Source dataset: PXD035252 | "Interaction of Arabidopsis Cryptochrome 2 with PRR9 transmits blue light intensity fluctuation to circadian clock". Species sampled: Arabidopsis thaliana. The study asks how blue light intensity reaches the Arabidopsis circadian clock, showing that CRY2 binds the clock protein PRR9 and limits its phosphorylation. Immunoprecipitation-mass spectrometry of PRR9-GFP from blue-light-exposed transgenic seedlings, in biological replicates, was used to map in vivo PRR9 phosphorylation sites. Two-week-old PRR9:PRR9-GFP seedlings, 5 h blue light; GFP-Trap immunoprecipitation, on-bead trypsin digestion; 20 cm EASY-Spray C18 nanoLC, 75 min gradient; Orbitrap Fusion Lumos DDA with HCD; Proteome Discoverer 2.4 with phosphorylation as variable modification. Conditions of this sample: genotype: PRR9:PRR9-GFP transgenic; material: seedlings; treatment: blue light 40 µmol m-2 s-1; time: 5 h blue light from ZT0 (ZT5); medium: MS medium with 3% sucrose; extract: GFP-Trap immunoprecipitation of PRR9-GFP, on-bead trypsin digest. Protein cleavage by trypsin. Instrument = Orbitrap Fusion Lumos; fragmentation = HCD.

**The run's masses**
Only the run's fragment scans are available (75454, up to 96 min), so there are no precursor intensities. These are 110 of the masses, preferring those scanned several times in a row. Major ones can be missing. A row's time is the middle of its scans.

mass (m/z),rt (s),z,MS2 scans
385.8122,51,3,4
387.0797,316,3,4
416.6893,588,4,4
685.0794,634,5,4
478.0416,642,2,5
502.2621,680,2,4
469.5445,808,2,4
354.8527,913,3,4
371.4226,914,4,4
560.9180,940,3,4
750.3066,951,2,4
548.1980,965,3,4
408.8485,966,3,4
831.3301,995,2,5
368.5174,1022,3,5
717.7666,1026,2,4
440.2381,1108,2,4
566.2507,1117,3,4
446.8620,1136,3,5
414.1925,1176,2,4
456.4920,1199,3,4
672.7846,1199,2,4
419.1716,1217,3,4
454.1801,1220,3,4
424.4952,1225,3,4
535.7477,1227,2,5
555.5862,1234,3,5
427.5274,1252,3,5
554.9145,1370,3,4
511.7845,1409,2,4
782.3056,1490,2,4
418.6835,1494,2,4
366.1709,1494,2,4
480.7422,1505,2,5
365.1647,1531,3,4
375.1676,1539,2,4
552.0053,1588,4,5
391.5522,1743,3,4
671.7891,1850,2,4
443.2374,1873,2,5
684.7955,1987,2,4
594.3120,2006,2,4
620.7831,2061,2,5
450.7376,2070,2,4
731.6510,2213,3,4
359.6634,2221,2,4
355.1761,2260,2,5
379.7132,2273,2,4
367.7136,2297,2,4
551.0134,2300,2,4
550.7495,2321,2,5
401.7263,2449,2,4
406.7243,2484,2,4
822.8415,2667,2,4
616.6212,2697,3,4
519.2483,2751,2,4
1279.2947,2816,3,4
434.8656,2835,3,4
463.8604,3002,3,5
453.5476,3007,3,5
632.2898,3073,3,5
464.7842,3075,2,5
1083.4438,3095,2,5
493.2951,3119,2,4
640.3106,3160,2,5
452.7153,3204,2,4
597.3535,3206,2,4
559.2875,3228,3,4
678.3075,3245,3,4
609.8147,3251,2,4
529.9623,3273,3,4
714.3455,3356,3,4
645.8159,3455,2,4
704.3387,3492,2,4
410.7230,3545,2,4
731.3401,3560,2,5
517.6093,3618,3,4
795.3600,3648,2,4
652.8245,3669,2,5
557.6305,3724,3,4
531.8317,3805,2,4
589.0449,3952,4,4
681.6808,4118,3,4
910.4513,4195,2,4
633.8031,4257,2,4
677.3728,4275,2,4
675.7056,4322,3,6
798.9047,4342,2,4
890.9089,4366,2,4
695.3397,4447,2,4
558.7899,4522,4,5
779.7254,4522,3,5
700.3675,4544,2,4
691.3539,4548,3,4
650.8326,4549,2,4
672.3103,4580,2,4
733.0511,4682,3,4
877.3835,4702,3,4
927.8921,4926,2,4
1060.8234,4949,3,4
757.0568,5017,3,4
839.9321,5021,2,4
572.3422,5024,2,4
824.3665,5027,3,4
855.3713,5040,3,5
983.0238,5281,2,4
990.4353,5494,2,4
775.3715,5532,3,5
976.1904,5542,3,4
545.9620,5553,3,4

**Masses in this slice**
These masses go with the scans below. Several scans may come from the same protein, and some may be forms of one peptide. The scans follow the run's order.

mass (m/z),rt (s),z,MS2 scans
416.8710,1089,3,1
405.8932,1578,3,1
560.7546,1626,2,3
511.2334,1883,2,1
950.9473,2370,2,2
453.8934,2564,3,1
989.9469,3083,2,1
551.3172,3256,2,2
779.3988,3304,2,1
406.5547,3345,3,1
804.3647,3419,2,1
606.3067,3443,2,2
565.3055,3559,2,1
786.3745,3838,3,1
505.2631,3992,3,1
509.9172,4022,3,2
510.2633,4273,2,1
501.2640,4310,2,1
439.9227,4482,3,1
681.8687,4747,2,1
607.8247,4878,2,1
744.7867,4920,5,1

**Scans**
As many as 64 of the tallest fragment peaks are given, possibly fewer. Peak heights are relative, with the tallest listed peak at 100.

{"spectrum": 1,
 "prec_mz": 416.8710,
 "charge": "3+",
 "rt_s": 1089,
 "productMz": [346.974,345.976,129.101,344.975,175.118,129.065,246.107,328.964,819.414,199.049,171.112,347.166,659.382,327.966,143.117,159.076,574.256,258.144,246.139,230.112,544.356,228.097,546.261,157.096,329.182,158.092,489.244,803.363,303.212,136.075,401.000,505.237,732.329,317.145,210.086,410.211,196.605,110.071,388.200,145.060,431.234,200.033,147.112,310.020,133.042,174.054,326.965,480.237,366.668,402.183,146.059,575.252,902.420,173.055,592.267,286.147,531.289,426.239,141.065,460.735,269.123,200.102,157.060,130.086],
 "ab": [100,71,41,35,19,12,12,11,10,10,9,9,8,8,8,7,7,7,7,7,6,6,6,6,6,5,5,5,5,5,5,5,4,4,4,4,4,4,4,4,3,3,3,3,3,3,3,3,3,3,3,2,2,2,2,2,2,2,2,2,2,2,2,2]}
Peaks accounted for:
129.101  a2
130.086  y1-NH3
133.042  imm. C(cam)
147.112  y1
157.096  b2
303.212  y2
410.211  y6++
460.735  y7++
480.237  y8-H2O++
489.244  y8++
544.356  y4
659.382  y5
819.414  y6
Hits: {"GVDGTC(+57.02)DQIRK": "very high"}
Source protein: Cysteine proteinase RD21A (RD21A, P43297)

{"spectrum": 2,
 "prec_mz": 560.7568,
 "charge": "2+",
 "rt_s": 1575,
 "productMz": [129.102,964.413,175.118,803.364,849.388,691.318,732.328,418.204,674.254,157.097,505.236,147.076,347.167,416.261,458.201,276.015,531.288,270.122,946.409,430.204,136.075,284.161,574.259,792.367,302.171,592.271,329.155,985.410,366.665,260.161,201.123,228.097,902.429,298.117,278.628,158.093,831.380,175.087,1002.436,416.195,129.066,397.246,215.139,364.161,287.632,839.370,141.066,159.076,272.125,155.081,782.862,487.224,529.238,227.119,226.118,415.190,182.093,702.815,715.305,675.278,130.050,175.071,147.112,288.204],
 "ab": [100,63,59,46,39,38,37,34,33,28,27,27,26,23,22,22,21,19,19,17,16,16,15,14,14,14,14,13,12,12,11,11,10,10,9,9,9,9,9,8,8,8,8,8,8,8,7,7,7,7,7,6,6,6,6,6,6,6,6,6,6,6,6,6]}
Relative to scan 1, this peptide measures about 128.09 Da lighter. Shared peaks include scan 1's b2. Shifted by that mass: scan 1's y2 to 175.118 (y1 here), y4 to 416.261 (y3 here), y5 to 531.288 (y4 here), y6 to 691.318 (y5 here).
Peaks accounted for:
129.102  a2
141.066  int. GT-H2O
157.097  b2
158.093  y1-NH3
159.076  int. GT
175.118  y1
272.125  b3
288.204  y2
416.195  y7-H2O++
416.261  y3
531.288  y4
691.318  y5
792.367  y6
831.380  y7-H2O
849.388  y7
964.413  y8
Hits: {"GVDGTC(+57.02)DQIR": "very high"}
Source protein: Cysteine proteinase RD21A (RD21A, P43297)

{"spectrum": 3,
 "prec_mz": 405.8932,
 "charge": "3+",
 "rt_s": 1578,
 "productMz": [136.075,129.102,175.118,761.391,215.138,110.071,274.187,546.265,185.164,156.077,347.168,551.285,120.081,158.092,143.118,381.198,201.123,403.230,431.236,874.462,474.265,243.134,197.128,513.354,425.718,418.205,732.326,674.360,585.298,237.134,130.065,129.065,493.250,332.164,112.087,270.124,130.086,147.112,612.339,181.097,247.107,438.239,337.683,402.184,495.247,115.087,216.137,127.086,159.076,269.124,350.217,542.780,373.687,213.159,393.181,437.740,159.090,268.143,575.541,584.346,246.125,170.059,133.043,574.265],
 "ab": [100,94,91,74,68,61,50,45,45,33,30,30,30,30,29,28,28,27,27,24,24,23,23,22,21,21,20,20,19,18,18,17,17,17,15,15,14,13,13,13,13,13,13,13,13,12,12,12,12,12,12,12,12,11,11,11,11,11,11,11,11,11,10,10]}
Peaks accounted for:
112.087  imm. R-NH3
158.092  y1-NH3
175.118  y1
185.164  a2
213.159  b2
337.683  y5++
381.198  y6++
431.236  y3
437.740  y7++
493.250  y8-H2O++
546.265  y4
674.360  y5
761.391  y6
Hits: {"VLEISKDQQR": "very high"}
Source protein: Pumilio homolog 5 (APUM5, Q9LJX4)

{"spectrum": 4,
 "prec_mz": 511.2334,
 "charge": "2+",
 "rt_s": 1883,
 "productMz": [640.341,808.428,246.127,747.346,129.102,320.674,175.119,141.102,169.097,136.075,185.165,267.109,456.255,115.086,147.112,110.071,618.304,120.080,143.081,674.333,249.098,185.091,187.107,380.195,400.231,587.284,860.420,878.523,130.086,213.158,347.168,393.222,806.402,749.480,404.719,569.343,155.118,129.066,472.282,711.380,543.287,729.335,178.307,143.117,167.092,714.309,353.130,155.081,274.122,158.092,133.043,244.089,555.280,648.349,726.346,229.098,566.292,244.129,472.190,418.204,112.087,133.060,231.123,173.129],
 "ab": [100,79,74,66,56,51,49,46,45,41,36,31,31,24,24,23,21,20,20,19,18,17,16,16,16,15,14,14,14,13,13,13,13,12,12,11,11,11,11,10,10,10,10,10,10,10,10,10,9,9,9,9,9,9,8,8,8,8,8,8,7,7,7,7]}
Peaks accounted for:
112.087  imm. R-NH3
133.043  a1
158.092  y1-NH3
175.119  y1
246.127  a2
274.122  b2
400.231  y4
472.190  b4-H2O
618.304  y6
729.335  y7-H2O
747.346  y7
Hits: {"C(+57.02)IESMPAGR isolated at M+1": "very high"}
Source protein: Pumilio homolog 5 (APUM5, Q9LJX4)

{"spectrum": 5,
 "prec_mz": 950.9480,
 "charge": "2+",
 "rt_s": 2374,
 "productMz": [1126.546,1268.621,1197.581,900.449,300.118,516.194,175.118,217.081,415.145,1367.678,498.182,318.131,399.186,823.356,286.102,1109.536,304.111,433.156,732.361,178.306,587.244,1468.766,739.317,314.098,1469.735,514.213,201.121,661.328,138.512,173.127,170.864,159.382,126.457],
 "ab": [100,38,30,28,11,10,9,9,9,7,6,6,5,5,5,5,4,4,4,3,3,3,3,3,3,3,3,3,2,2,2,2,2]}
Peaks accounted for:
173.127  int. TV-CO
175.118  y1
201.121  int. TV
217.081  b2
286.102  b3-H2O
300.118  int. SET-H2O
304.111  b3
318.131  int. SET
415.145  b4-H2O
433.156  b4
516.194  b5-H2O
661.328  y6
732.361  y7
900.449  y9
1126.546  y11
1197.581  y12
1268.621  y13
1367.678  y14
Hits: {"TDSETVAAPEPAAQATGER": "very high"}
Source protein: HMG-Y-related protein A (HMGA, Q43386)

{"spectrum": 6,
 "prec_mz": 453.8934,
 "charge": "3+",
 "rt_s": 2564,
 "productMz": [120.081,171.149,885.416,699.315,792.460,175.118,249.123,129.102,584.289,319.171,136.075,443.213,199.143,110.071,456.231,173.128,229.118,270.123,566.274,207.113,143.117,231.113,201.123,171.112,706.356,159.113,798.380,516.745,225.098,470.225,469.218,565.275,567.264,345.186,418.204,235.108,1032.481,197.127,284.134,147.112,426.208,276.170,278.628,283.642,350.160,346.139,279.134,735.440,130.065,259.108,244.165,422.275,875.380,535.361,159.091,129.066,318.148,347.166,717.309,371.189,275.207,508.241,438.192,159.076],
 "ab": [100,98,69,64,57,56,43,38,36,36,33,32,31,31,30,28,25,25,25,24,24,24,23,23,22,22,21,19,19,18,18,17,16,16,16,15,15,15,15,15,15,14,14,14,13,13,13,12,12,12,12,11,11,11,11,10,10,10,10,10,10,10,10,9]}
Peaks accounted for:
110.071  imm. H
120.081  imm. F
171.149  a2
175.118  y1
199.143  b2
201.123  int. VE-CO
207.113  int. FS-CO
229.118  int. VE
235.108  int. FS
283.642  y5-H2O++
284.134  y5-NH3++
319.171  y3
350.160  y6++
443.213  y8++
456.231  y4
516.745  y9++
566.274  y5-H2O
567.264  y5-NH3
584.289  y5
699.315  y6
798.380  y7
885.416  y8
1032.481  y9
Hits: {"VVEFSVDQHGSR": "very high"}
Source protein: Pumilio homolog 5 (APUM5, Q9LJX4)
Probable co-eluting peptide: IGAEIFKK (2+), giving y1 147.112, b2 171.112, y2 275.207, b4 371.189, y3 422.275, y4 535.361, y6 735.440, y7 792.460

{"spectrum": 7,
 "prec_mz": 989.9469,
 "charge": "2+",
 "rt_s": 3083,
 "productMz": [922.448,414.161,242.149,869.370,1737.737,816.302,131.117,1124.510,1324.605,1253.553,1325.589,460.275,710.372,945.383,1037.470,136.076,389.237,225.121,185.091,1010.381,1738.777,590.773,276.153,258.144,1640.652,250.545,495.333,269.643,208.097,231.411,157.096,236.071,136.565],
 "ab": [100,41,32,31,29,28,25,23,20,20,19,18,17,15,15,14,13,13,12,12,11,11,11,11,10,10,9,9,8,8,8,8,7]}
Peaks accounted for:
136.076  imm. Y
157.096  int. PS-CO
185.091  int. PS
225.121  b2-NH3
242.149  b2
258.144  y2-H2O
276.153  y2
389.237  y3
414.161  int. PSND
460.275  y4
710.372  y6
869.370  y16++
922.448  y8
1037.470  y9
1124.510  y10
1253.553  y11
1324.605  y12
1737.737  y16
Hits: {"IQPSNDAESDPDSYALEK": "very high"}
Source protein: Phosphatidylinositol-3-phosphatase SAC1 (SAC1, Q7XZU3)

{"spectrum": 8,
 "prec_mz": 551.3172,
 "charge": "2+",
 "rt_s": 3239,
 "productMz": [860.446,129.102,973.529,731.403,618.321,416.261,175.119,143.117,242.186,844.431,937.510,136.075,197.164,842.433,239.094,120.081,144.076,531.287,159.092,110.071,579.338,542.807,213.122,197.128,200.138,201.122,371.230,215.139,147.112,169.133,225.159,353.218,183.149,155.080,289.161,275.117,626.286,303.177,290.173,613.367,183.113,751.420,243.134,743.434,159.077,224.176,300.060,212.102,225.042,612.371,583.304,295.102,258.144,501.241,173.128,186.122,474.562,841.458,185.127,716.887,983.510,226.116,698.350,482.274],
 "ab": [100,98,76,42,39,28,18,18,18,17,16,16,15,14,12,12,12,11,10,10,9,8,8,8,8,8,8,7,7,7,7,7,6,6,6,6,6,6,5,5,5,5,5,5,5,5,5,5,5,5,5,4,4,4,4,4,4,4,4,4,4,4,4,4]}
Peaks accounted for:
173.128  int. LS-CO
175.119  y1
183.113  int. LS-H2O
185.127  int. IA
201.122  int. LS
215.139  int. LE-CO
224.176  b2-H2O
225.159  b2-NH3
242.186  b2
243.134  int. LE
303.177  y3
353.218  b3-H2O
371.230  b3
416.261  y4
531.287  y5
542.807  p-NH3++
618.321  y6
731.403  y7
842.433  y8-H2O
860.446  y8
973.529  y9
Hits: {"KLELSDIAGR": "very high"}
Source protein: Pumilio homolog 5 (APUM5, Q9LJX4)

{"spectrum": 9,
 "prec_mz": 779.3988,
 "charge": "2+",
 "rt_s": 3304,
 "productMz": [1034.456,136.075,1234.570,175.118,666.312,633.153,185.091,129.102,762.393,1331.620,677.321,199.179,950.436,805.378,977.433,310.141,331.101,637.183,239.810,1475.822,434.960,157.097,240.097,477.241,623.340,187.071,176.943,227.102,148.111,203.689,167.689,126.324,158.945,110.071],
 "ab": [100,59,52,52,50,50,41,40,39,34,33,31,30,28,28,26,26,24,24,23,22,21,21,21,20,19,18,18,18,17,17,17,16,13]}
Peaks accounted for:
157.097  int. PS-CO
175.118  y1
185.091  int. PS
199.179  a2
477.241  y4
666.312  y13++
677.321  y6
805.378  y7
977.433  y9
1034.456  y10
1234.570  y12
1331.620  y13
Hits: {"LIPSLGGDQAESNTR": "very high"}
Source protein: Autophagy-related protein 18h (ATG18H, Q8H1Q5)

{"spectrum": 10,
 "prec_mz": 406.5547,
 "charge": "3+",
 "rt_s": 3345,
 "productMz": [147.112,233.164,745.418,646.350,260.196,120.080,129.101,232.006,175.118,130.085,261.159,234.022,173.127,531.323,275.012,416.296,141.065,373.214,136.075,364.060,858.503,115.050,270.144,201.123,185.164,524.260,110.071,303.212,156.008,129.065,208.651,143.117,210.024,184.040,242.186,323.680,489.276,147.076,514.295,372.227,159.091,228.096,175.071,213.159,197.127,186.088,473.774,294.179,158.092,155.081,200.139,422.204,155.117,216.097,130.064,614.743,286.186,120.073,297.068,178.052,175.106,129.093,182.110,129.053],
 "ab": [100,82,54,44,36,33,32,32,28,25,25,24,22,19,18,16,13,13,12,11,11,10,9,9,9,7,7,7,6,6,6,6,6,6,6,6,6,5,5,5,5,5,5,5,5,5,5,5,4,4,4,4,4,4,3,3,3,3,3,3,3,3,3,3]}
Peaks accounted for:
115.050  b2
158.092  a3
175.118  y1
186.088  b3
200.139  y3-NH3++
208.651  y3++
216.097  int. GAS
286.186  y2-NH3
303.212  y2
323.680  y5++
373.214  y6++
416.296  y3
514.295  y4-NH3
531.323  y4
646.350  y5
745.418  y6
858.503  y7
Hits: {"GGASSIVDDLKR": "very high"}
Source protein: Pumilio homolog 5 (APUM5, Q9LJX4)

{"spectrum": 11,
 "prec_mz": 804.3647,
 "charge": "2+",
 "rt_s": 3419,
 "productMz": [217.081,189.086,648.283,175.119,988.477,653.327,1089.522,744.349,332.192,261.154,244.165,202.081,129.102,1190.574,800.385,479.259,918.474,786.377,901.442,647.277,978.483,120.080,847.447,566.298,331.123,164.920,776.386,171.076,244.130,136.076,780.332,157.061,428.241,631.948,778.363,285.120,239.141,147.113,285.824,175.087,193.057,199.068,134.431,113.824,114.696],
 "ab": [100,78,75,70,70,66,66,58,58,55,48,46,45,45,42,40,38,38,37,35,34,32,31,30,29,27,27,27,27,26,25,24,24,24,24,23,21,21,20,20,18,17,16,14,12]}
Peaks accounted for:
120.080  imm. F
129.102  y1-H2O
147.113  y1
189.086  a2
199.068  b2-H2O
202.081  int. NS
217.081  b2
244.130  y2-NH3
261.154  y2
331.123  b3
332.192  y3
479.259  y4
566.298  y5
653.327  y6
800.385  y7
901.442  y8
988.477  y9
1089.522  y10
1190.574  y11
Hits: {"SENSTTSTFSSFANK": "very high"}
Source protein: Phosphatidylinositol-3-phosphatase SAC1 (SAC1, Q7XZU3)

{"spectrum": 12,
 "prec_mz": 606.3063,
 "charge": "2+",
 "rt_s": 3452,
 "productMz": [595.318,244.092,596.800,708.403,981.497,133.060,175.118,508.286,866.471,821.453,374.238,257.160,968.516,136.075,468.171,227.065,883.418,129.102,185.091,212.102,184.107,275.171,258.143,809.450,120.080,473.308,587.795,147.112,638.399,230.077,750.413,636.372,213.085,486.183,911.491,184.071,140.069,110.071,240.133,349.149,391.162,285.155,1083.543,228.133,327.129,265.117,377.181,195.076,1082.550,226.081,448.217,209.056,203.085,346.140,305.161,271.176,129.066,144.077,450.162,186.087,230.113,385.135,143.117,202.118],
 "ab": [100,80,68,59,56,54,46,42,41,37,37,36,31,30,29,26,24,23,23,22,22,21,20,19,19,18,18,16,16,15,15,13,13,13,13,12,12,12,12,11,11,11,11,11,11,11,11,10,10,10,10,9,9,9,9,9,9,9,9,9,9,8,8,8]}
Peaks accounted for:
120.080  imm. F
129.102  y1-H2O
136.075  imm. Y
147.112  y1
226.081  b2-H2O
227.065  b2-NH3
244.092  b2
257.160  y2-H2O
258.143  y2-NH3
275.171  y2
349.149  int. ANY
374.238  y3
377.181  int. NYV
391.162  b3
448.217  int. ANYV
473.308  y4
636.372  y5
750.413  y6
821.453  y7
968.516  y8
Hits: {"DQFANYVVQK": "very high"}
Source protein: Pumilio homolog 5 (APUM5, Q9LJX4) (or a close relative)

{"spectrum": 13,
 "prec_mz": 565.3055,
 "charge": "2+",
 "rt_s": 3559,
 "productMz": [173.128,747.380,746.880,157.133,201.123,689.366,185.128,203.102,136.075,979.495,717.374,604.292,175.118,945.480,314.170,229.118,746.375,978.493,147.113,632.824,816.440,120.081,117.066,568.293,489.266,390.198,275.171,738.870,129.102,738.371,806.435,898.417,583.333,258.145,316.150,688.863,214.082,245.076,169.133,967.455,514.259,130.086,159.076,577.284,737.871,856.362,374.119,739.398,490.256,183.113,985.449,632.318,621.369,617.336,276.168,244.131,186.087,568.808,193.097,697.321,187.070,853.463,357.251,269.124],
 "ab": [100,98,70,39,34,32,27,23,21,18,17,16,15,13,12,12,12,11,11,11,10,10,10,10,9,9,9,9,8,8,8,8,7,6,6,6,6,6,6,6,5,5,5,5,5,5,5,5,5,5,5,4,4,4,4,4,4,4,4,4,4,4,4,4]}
Peaks accounted for:
129.102  y1-H2O
130.086  y1-NH3
147.113  y1
157.133  a2
185.128  b2
258.145  y2-NH3
275.171  y2
314.170  b3
390.198  y3
489.266  y4
604.292  y5
717.374  y6
816.440  y7
945.480  y8
Hits: {"ALEVIDVDQK": "high"}
Source protein: Pumilio homolog 5 (APUM5, Q9LJX4)

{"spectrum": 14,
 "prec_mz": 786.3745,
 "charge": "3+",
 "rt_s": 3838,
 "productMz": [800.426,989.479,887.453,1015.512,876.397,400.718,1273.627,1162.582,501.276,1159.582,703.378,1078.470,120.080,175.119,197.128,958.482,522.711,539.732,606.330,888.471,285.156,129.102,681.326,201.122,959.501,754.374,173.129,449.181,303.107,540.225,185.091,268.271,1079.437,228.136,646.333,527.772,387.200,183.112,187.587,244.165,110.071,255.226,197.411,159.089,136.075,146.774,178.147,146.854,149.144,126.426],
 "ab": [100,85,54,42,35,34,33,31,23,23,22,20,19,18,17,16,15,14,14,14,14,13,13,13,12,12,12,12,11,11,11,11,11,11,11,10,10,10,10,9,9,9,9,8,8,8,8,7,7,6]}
Peaks accounted for:
110.071  imm. H
120.080  imm. F
173.129  int. LS-CO
175.119  y1
183.112  int. LS-H2O
185.091  int. SP
201.122  int. LS
228.136  int. NL
400.718  y8++
501.276  y5-H2O
539.732  b10-H2O++
540.225  b10-NH3++
606.330  y6
703.378  y7
800.426  y8
876.397  b17++
887.453  y9
958.482  y10
1015.512  y11
1078.470  b10-H2O
1079.437  b10-NH3
1162.582  y12
Hits: {"QASHEDNNLSVFGASPPSSVASR": "high"}
Source protein: Pumilio homolog 5 (APUM5, Q9LJX4)

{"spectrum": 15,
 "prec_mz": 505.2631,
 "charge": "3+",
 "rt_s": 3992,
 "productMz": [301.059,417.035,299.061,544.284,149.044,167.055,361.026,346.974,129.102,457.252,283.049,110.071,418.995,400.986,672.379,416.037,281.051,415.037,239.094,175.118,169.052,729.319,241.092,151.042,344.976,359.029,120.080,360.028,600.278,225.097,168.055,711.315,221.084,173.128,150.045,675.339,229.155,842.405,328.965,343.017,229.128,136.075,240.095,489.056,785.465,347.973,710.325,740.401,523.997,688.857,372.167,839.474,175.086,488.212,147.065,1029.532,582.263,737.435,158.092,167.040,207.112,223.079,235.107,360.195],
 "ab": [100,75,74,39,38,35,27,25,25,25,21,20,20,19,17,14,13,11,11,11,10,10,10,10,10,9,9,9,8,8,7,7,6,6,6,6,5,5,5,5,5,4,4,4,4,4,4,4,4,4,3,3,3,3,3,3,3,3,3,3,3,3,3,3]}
Peaks accounted for:
110.071  imm. H
120.080  imm. F
158.092  y1-NH3
175.118  y1
225.097  b2
229.128  y4++
360.195  y3
372.167  b3
457.252  y4
544.284  y5
582.263  b5-H2O
600.278  b5
672.379  y6
688.857  y12++
711.315  b6-H2O
729.319  b6
785.465  y7
842.405  b7
1029.532  y9
Hits: {"HSFLDELKSPNAR": "very high"}
Source protein: Pumilio homolog 5 (APUM5, Q9LJX4)

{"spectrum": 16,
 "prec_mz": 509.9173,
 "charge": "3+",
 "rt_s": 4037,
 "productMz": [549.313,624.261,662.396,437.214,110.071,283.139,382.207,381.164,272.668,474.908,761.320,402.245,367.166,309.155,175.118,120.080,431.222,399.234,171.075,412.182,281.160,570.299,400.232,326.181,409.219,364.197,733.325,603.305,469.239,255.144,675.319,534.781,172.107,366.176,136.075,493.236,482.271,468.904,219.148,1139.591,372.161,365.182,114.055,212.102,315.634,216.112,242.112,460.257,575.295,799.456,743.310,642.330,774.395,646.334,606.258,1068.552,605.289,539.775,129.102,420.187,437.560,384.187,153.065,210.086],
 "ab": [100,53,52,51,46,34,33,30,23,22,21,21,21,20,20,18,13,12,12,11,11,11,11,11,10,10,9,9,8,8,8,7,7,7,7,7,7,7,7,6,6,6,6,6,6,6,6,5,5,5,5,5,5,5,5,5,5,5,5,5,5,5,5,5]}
Peaks accounted for:
110.071  imm. H
120.080  imm. F
175.118  y1
283.139  int. GAGP
366.176  int. DHL
400.232  y6++
402.245  y3
534.781  y9++
549.313  y4
570.299  y10++
662.396  y5
799.456  y6
1068.552  y9
1139.591  y10
Hits: {"(+42.01)-SAMGAGPDHLFNLR": "very high"}
Source protein: Coatomer subunit epsilon-2 (At2g34840, O64748)

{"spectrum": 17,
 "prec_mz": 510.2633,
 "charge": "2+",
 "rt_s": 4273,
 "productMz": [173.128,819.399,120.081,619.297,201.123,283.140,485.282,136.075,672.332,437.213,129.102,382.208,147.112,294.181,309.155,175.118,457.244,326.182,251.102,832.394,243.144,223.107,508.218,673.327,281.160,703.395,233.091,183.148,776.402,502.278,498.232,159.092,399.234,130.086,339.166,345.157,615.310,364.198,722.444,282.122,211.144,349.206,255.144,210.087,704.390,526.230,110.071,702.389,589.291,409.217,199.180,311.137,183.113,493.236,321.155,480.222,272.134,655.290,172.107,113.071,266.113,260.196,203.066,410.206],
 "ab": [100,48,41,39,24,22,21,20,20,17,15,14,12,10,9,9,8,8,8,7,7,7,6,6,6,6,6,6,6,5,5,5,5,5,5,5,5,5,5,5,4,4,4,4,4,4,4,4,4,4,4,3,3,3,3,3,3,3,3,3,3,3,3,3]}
Peaks accounted for:
120.081  imm. F
129.102  y1-H2O
130.086  y1-NH3
136.075  imm. Y
147.112  y1
173.128  a2
183.113  b2-H2O
201.123  b2
294.181  y2
311.137  int. YF
410.206  y7++
457.244  y3
615.310  y5
672.332  y6
819.399  y7
Hits: {"TVFGGTYFK": "very high"}
Source protein: hypothetical protein (At5g48790, A0A178UIU7)

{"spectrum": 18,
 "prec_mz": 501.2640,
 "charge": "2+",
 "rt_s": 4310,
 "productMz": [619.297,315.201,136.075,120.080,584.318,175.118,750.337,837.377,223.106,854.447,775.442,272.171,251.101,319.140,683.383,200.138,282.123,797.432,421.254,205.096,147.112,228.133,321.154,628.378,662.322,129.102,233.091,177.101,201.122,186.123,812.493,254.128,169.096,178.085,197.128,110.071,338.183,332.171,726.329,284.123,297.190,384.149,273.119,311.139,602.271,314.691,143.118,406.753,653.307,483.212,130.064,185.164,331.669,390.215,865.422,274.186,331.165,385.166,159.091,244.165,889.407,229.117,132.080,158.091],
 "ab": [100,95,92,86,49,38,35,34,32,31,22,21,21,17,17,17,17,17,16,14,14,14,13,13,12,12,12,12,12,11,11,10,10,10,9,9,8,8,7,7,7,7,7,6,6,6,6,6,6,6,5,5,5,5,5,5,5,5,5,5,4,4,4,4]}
Peaks accounted for:
120.080  imm. F
136.075  imm. Y
158.091  y1-NH3
175.118  y1
177.101  a2
205.096  b2
274.186  y2
319.140  b3
421.254  y3
584.318  y4
683.383  y5
797.432  y6
854.447  y7
Hits: {"FGNVYFVR": "very high"}
Source protein: Spliceosome-associated protein 130 A (SAP130A, P0DKL4)

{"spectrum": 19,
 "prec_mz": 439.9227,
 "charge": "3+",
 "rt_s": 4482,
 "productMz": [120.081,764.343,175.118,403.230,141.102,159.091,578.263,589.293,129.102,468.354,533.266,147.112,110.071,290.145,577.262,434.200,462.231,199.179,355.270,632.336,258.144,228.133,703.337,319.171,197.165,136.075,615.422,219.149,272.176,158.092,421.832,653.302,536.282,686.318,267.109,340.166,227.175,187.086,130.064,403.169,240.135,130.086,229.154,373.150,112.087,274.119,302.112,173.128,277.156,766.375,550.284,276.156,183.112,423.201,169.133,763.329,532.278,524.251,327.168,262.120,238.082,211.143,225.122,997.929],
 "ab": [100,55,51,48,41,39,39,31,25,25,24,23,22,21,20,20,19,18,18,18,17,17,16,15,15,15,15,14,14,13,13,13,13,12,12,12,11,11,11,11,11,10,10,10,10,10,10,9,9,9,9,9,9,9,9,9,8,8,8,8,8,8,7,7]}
Peaks accounted for:
112.087  imm. R-NH3
120.081  imm. F
158.092  y1-NH3
169.133  b3-H2O++
175.118  y1
290.145  y2
355.270  b3
403.230  y3
468.354  b4
532.278  y4
589.293  y5
615.422  b5
703.337  y6
Hits: {"KLIIFNGELDR": "very high"}
Source protein: hypothetical protein (At5g48790, A0A178UIU7)

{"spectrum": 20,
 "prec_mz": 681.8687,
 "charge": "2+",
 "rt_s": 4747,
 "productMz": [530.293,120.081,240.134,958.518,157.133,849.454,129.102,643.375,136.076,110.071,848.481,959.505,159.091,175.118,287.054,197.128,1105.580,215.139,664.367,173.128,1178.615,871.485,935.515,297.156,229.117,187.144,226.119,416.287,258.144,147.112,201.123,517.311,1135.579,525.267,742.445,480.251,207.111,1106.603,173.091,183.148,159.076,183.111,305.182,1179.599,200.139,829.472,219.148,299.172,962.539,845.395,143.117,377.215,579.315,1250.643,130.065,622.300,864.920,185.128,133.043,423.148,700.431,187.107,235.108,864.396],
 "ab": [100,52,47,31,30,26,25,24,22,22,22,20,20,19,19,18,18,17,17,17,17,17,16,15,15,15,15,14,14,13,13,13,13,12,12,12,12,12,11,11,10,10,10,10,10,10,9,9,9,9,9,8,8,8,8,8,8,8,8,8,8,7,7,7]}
Peaks accounted for:
120.081  imm. F
129.102  y1-H2O
147.112  y1
159.076  b2
240.134  b3-H2O
258.144  b3
297.156  int. PQA
305.182  y3
530.293  y5
643.375  y6
742.445  y7
871.485  y8
958.518  y9
1105.580  y10
Hits: {"ASVFSEVLPQASK": "very high"}
Source protein: Pumilio homolog 5 (APUM5, Q9LJX4)
Probable co-eluting peptide: ITVSGYDKSEIGQFAATVR (3+), giving y1 175.118, b2 215.139, y5 517.311, y8 849.454, y9 962.539, y11 1178.615

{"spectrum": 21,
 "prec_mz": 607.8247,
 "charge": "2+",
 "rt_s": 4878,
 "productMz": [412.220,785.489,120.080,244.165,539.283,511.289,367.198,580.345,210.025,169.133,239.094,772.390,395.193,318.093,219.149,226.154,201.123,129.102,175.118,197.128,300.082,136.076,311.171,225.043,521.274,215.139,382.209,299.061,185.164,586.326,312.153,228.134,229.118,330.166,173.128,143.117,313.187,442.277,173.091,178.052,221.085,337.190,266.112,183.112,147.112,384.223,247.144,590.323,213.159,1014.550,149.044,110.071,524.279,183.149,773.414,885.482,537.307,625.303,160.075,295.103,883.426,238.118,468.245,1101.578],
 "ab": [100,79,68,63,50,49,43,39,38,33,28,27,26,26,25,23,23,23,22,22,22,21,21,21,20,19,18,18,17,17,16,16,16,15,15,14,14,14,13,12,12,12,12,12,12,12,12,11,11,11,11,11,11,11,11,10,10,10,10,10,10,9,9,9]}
Peaks accounted for:
129.102  y1-H2O
147.112  y1
173.128  a2
183.112  b2-H2O
201.123  b2
226.154  y2-H2O
244.165  y2
312.153  b3-H2O
330.166  b3
885.482  y7
Hits: {"LSELWNIDPK": "very high"}
Source protein: F4H5.7 protein (F4H5.7, Q9M9Z1)

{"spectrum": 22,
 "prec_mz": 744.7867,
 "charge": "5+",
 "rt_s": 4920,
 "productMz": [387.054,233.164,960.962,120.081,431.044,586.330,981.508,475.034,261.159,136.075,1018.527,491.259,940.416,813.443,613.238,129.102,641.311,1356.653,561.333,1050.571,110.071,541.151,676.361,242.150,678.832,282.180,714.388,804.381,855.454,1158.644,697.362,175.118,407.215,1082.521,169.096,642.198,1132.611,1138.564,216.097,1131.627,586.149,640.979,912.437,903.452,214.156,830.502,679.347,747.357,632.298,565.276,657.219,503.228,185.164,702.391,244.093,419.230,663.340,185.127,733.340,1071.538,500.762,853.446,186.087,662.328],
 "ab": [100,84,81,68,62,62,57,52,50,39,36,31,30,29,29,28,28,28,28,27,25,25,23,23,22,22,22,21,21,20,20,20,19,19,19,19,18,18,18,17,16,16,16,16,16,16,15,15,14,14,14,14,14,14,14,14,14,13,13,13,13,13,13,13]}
Peaks accounted for:
110.071  imm. H
120.081  imm. F
136.075  imm. Y
175.118  y1
233.164  a2
261.159  b2
282.180  int. PAI
407.215  y7++
491.259  y9++
561.333  y5
565.276  int. PSKDH
640.979  y17+++
641.311  y17+++ M+1
662.328  int. PSKDHP
676.361  y6
678.832  y12++
714.388  b13-NH3++
747.357  y13++
912.437  y16++
960.962  y17++
981.508  y9
1138.564  y20++
1356.653  y12
Hits: {"FLVDSYNKPVPAILEIPSKDHPYDPAHDSVLSR": "high"}
Source protein: V-type proton ATPase subunit F (VHA-F, Q9ZQX4)

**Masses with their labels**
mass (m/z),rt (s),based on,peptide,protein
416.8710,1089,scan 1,GVDGTC(+57.02)DQIRK,RD21A
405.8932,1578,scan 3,VLEISKDQQR,APUM5
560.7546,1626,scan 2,GVDGTC(+57.02)DQIR,RD21A
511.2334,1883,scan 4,C(+57.02)IESMPAGR isolated at M+1,APUM5
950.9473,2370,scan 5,TDSETVAAPEPAAQATGER,HMGA
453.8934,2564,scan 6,VVEFSVDQHGSR,APUM5
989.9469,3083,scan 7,IQPSNDAESDPDSYALEK,SAC1
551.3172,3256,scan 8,KLELSDIAGR,APUM5
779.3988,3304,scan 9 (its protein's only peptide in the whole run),LIPSLGGDQAESNTR,ATG18H (rests on one peptide)
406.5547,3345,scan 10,GGASSIVDDLKR,APUM5
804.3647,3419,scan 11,SENSTTSTFSSFANK,SAC1
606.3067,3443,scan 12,DQFANYVVQK,APUM5 (or a close relative)
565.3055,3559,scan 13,ALEVIDVDQK,APUM5
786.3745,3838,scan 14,QASHEDNNLSVFGASPPSSVASR,APUM5
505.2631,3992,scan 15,HSFLDELKSPNAR,APUM5
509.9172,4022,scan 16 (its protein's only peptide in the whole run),(+42.01)-SAMGAGPDHLFNLR,At2g34840 (rests on one peptide)
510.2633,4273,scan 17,TVFGGTYFK,hypothetical protein (A0A178UIU7)
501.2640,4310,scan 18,FGNVYFVR,SAP130A
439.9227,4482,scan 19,KLIIFNGELDR,hypothetical protein (A0A178UIU7)
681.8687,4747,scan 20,ASVFSEVLPQASK,APUM5
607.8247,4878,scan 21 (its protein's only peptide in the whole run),LSELWNIDPK,F4H5.7 (rests on one peptide)
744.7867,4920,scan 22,FLVDSYNKPVPAILEIPSKDHPYDPAHDSVLSR,VHA-F

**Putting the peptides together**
- Scans 1 and 2: 2 peptides of Cysteine proteinase RD21A (RD21A, P43297). These scans cover residues 228-238 of its 462 residues.
- Scans 3, 4, 6, 8, 10, 12, 13, 14, 15 and 20: 10 peptides of Pumilio homolog 5 (APUM5, Q9LJX4). These scans cover residues 289-311, 598-644, 659-671, 721-730, 757-765 and 898-917 of its 961 residues. 1 of the peptides could also come from a close relative.
- Scans 7 and 11: 2 peptides of Phosphatidylinositol-3-phosphatase SAC1 (SAC1, Q7XZU3). These scans cover residues 4-36 of its 912 residues.
- Scans 17 and 19: 2 peptides of hypothetical protein (At5g48790, A0A178UIU7). These scans cover residues 154-162 and 223-233 of its 316 residues.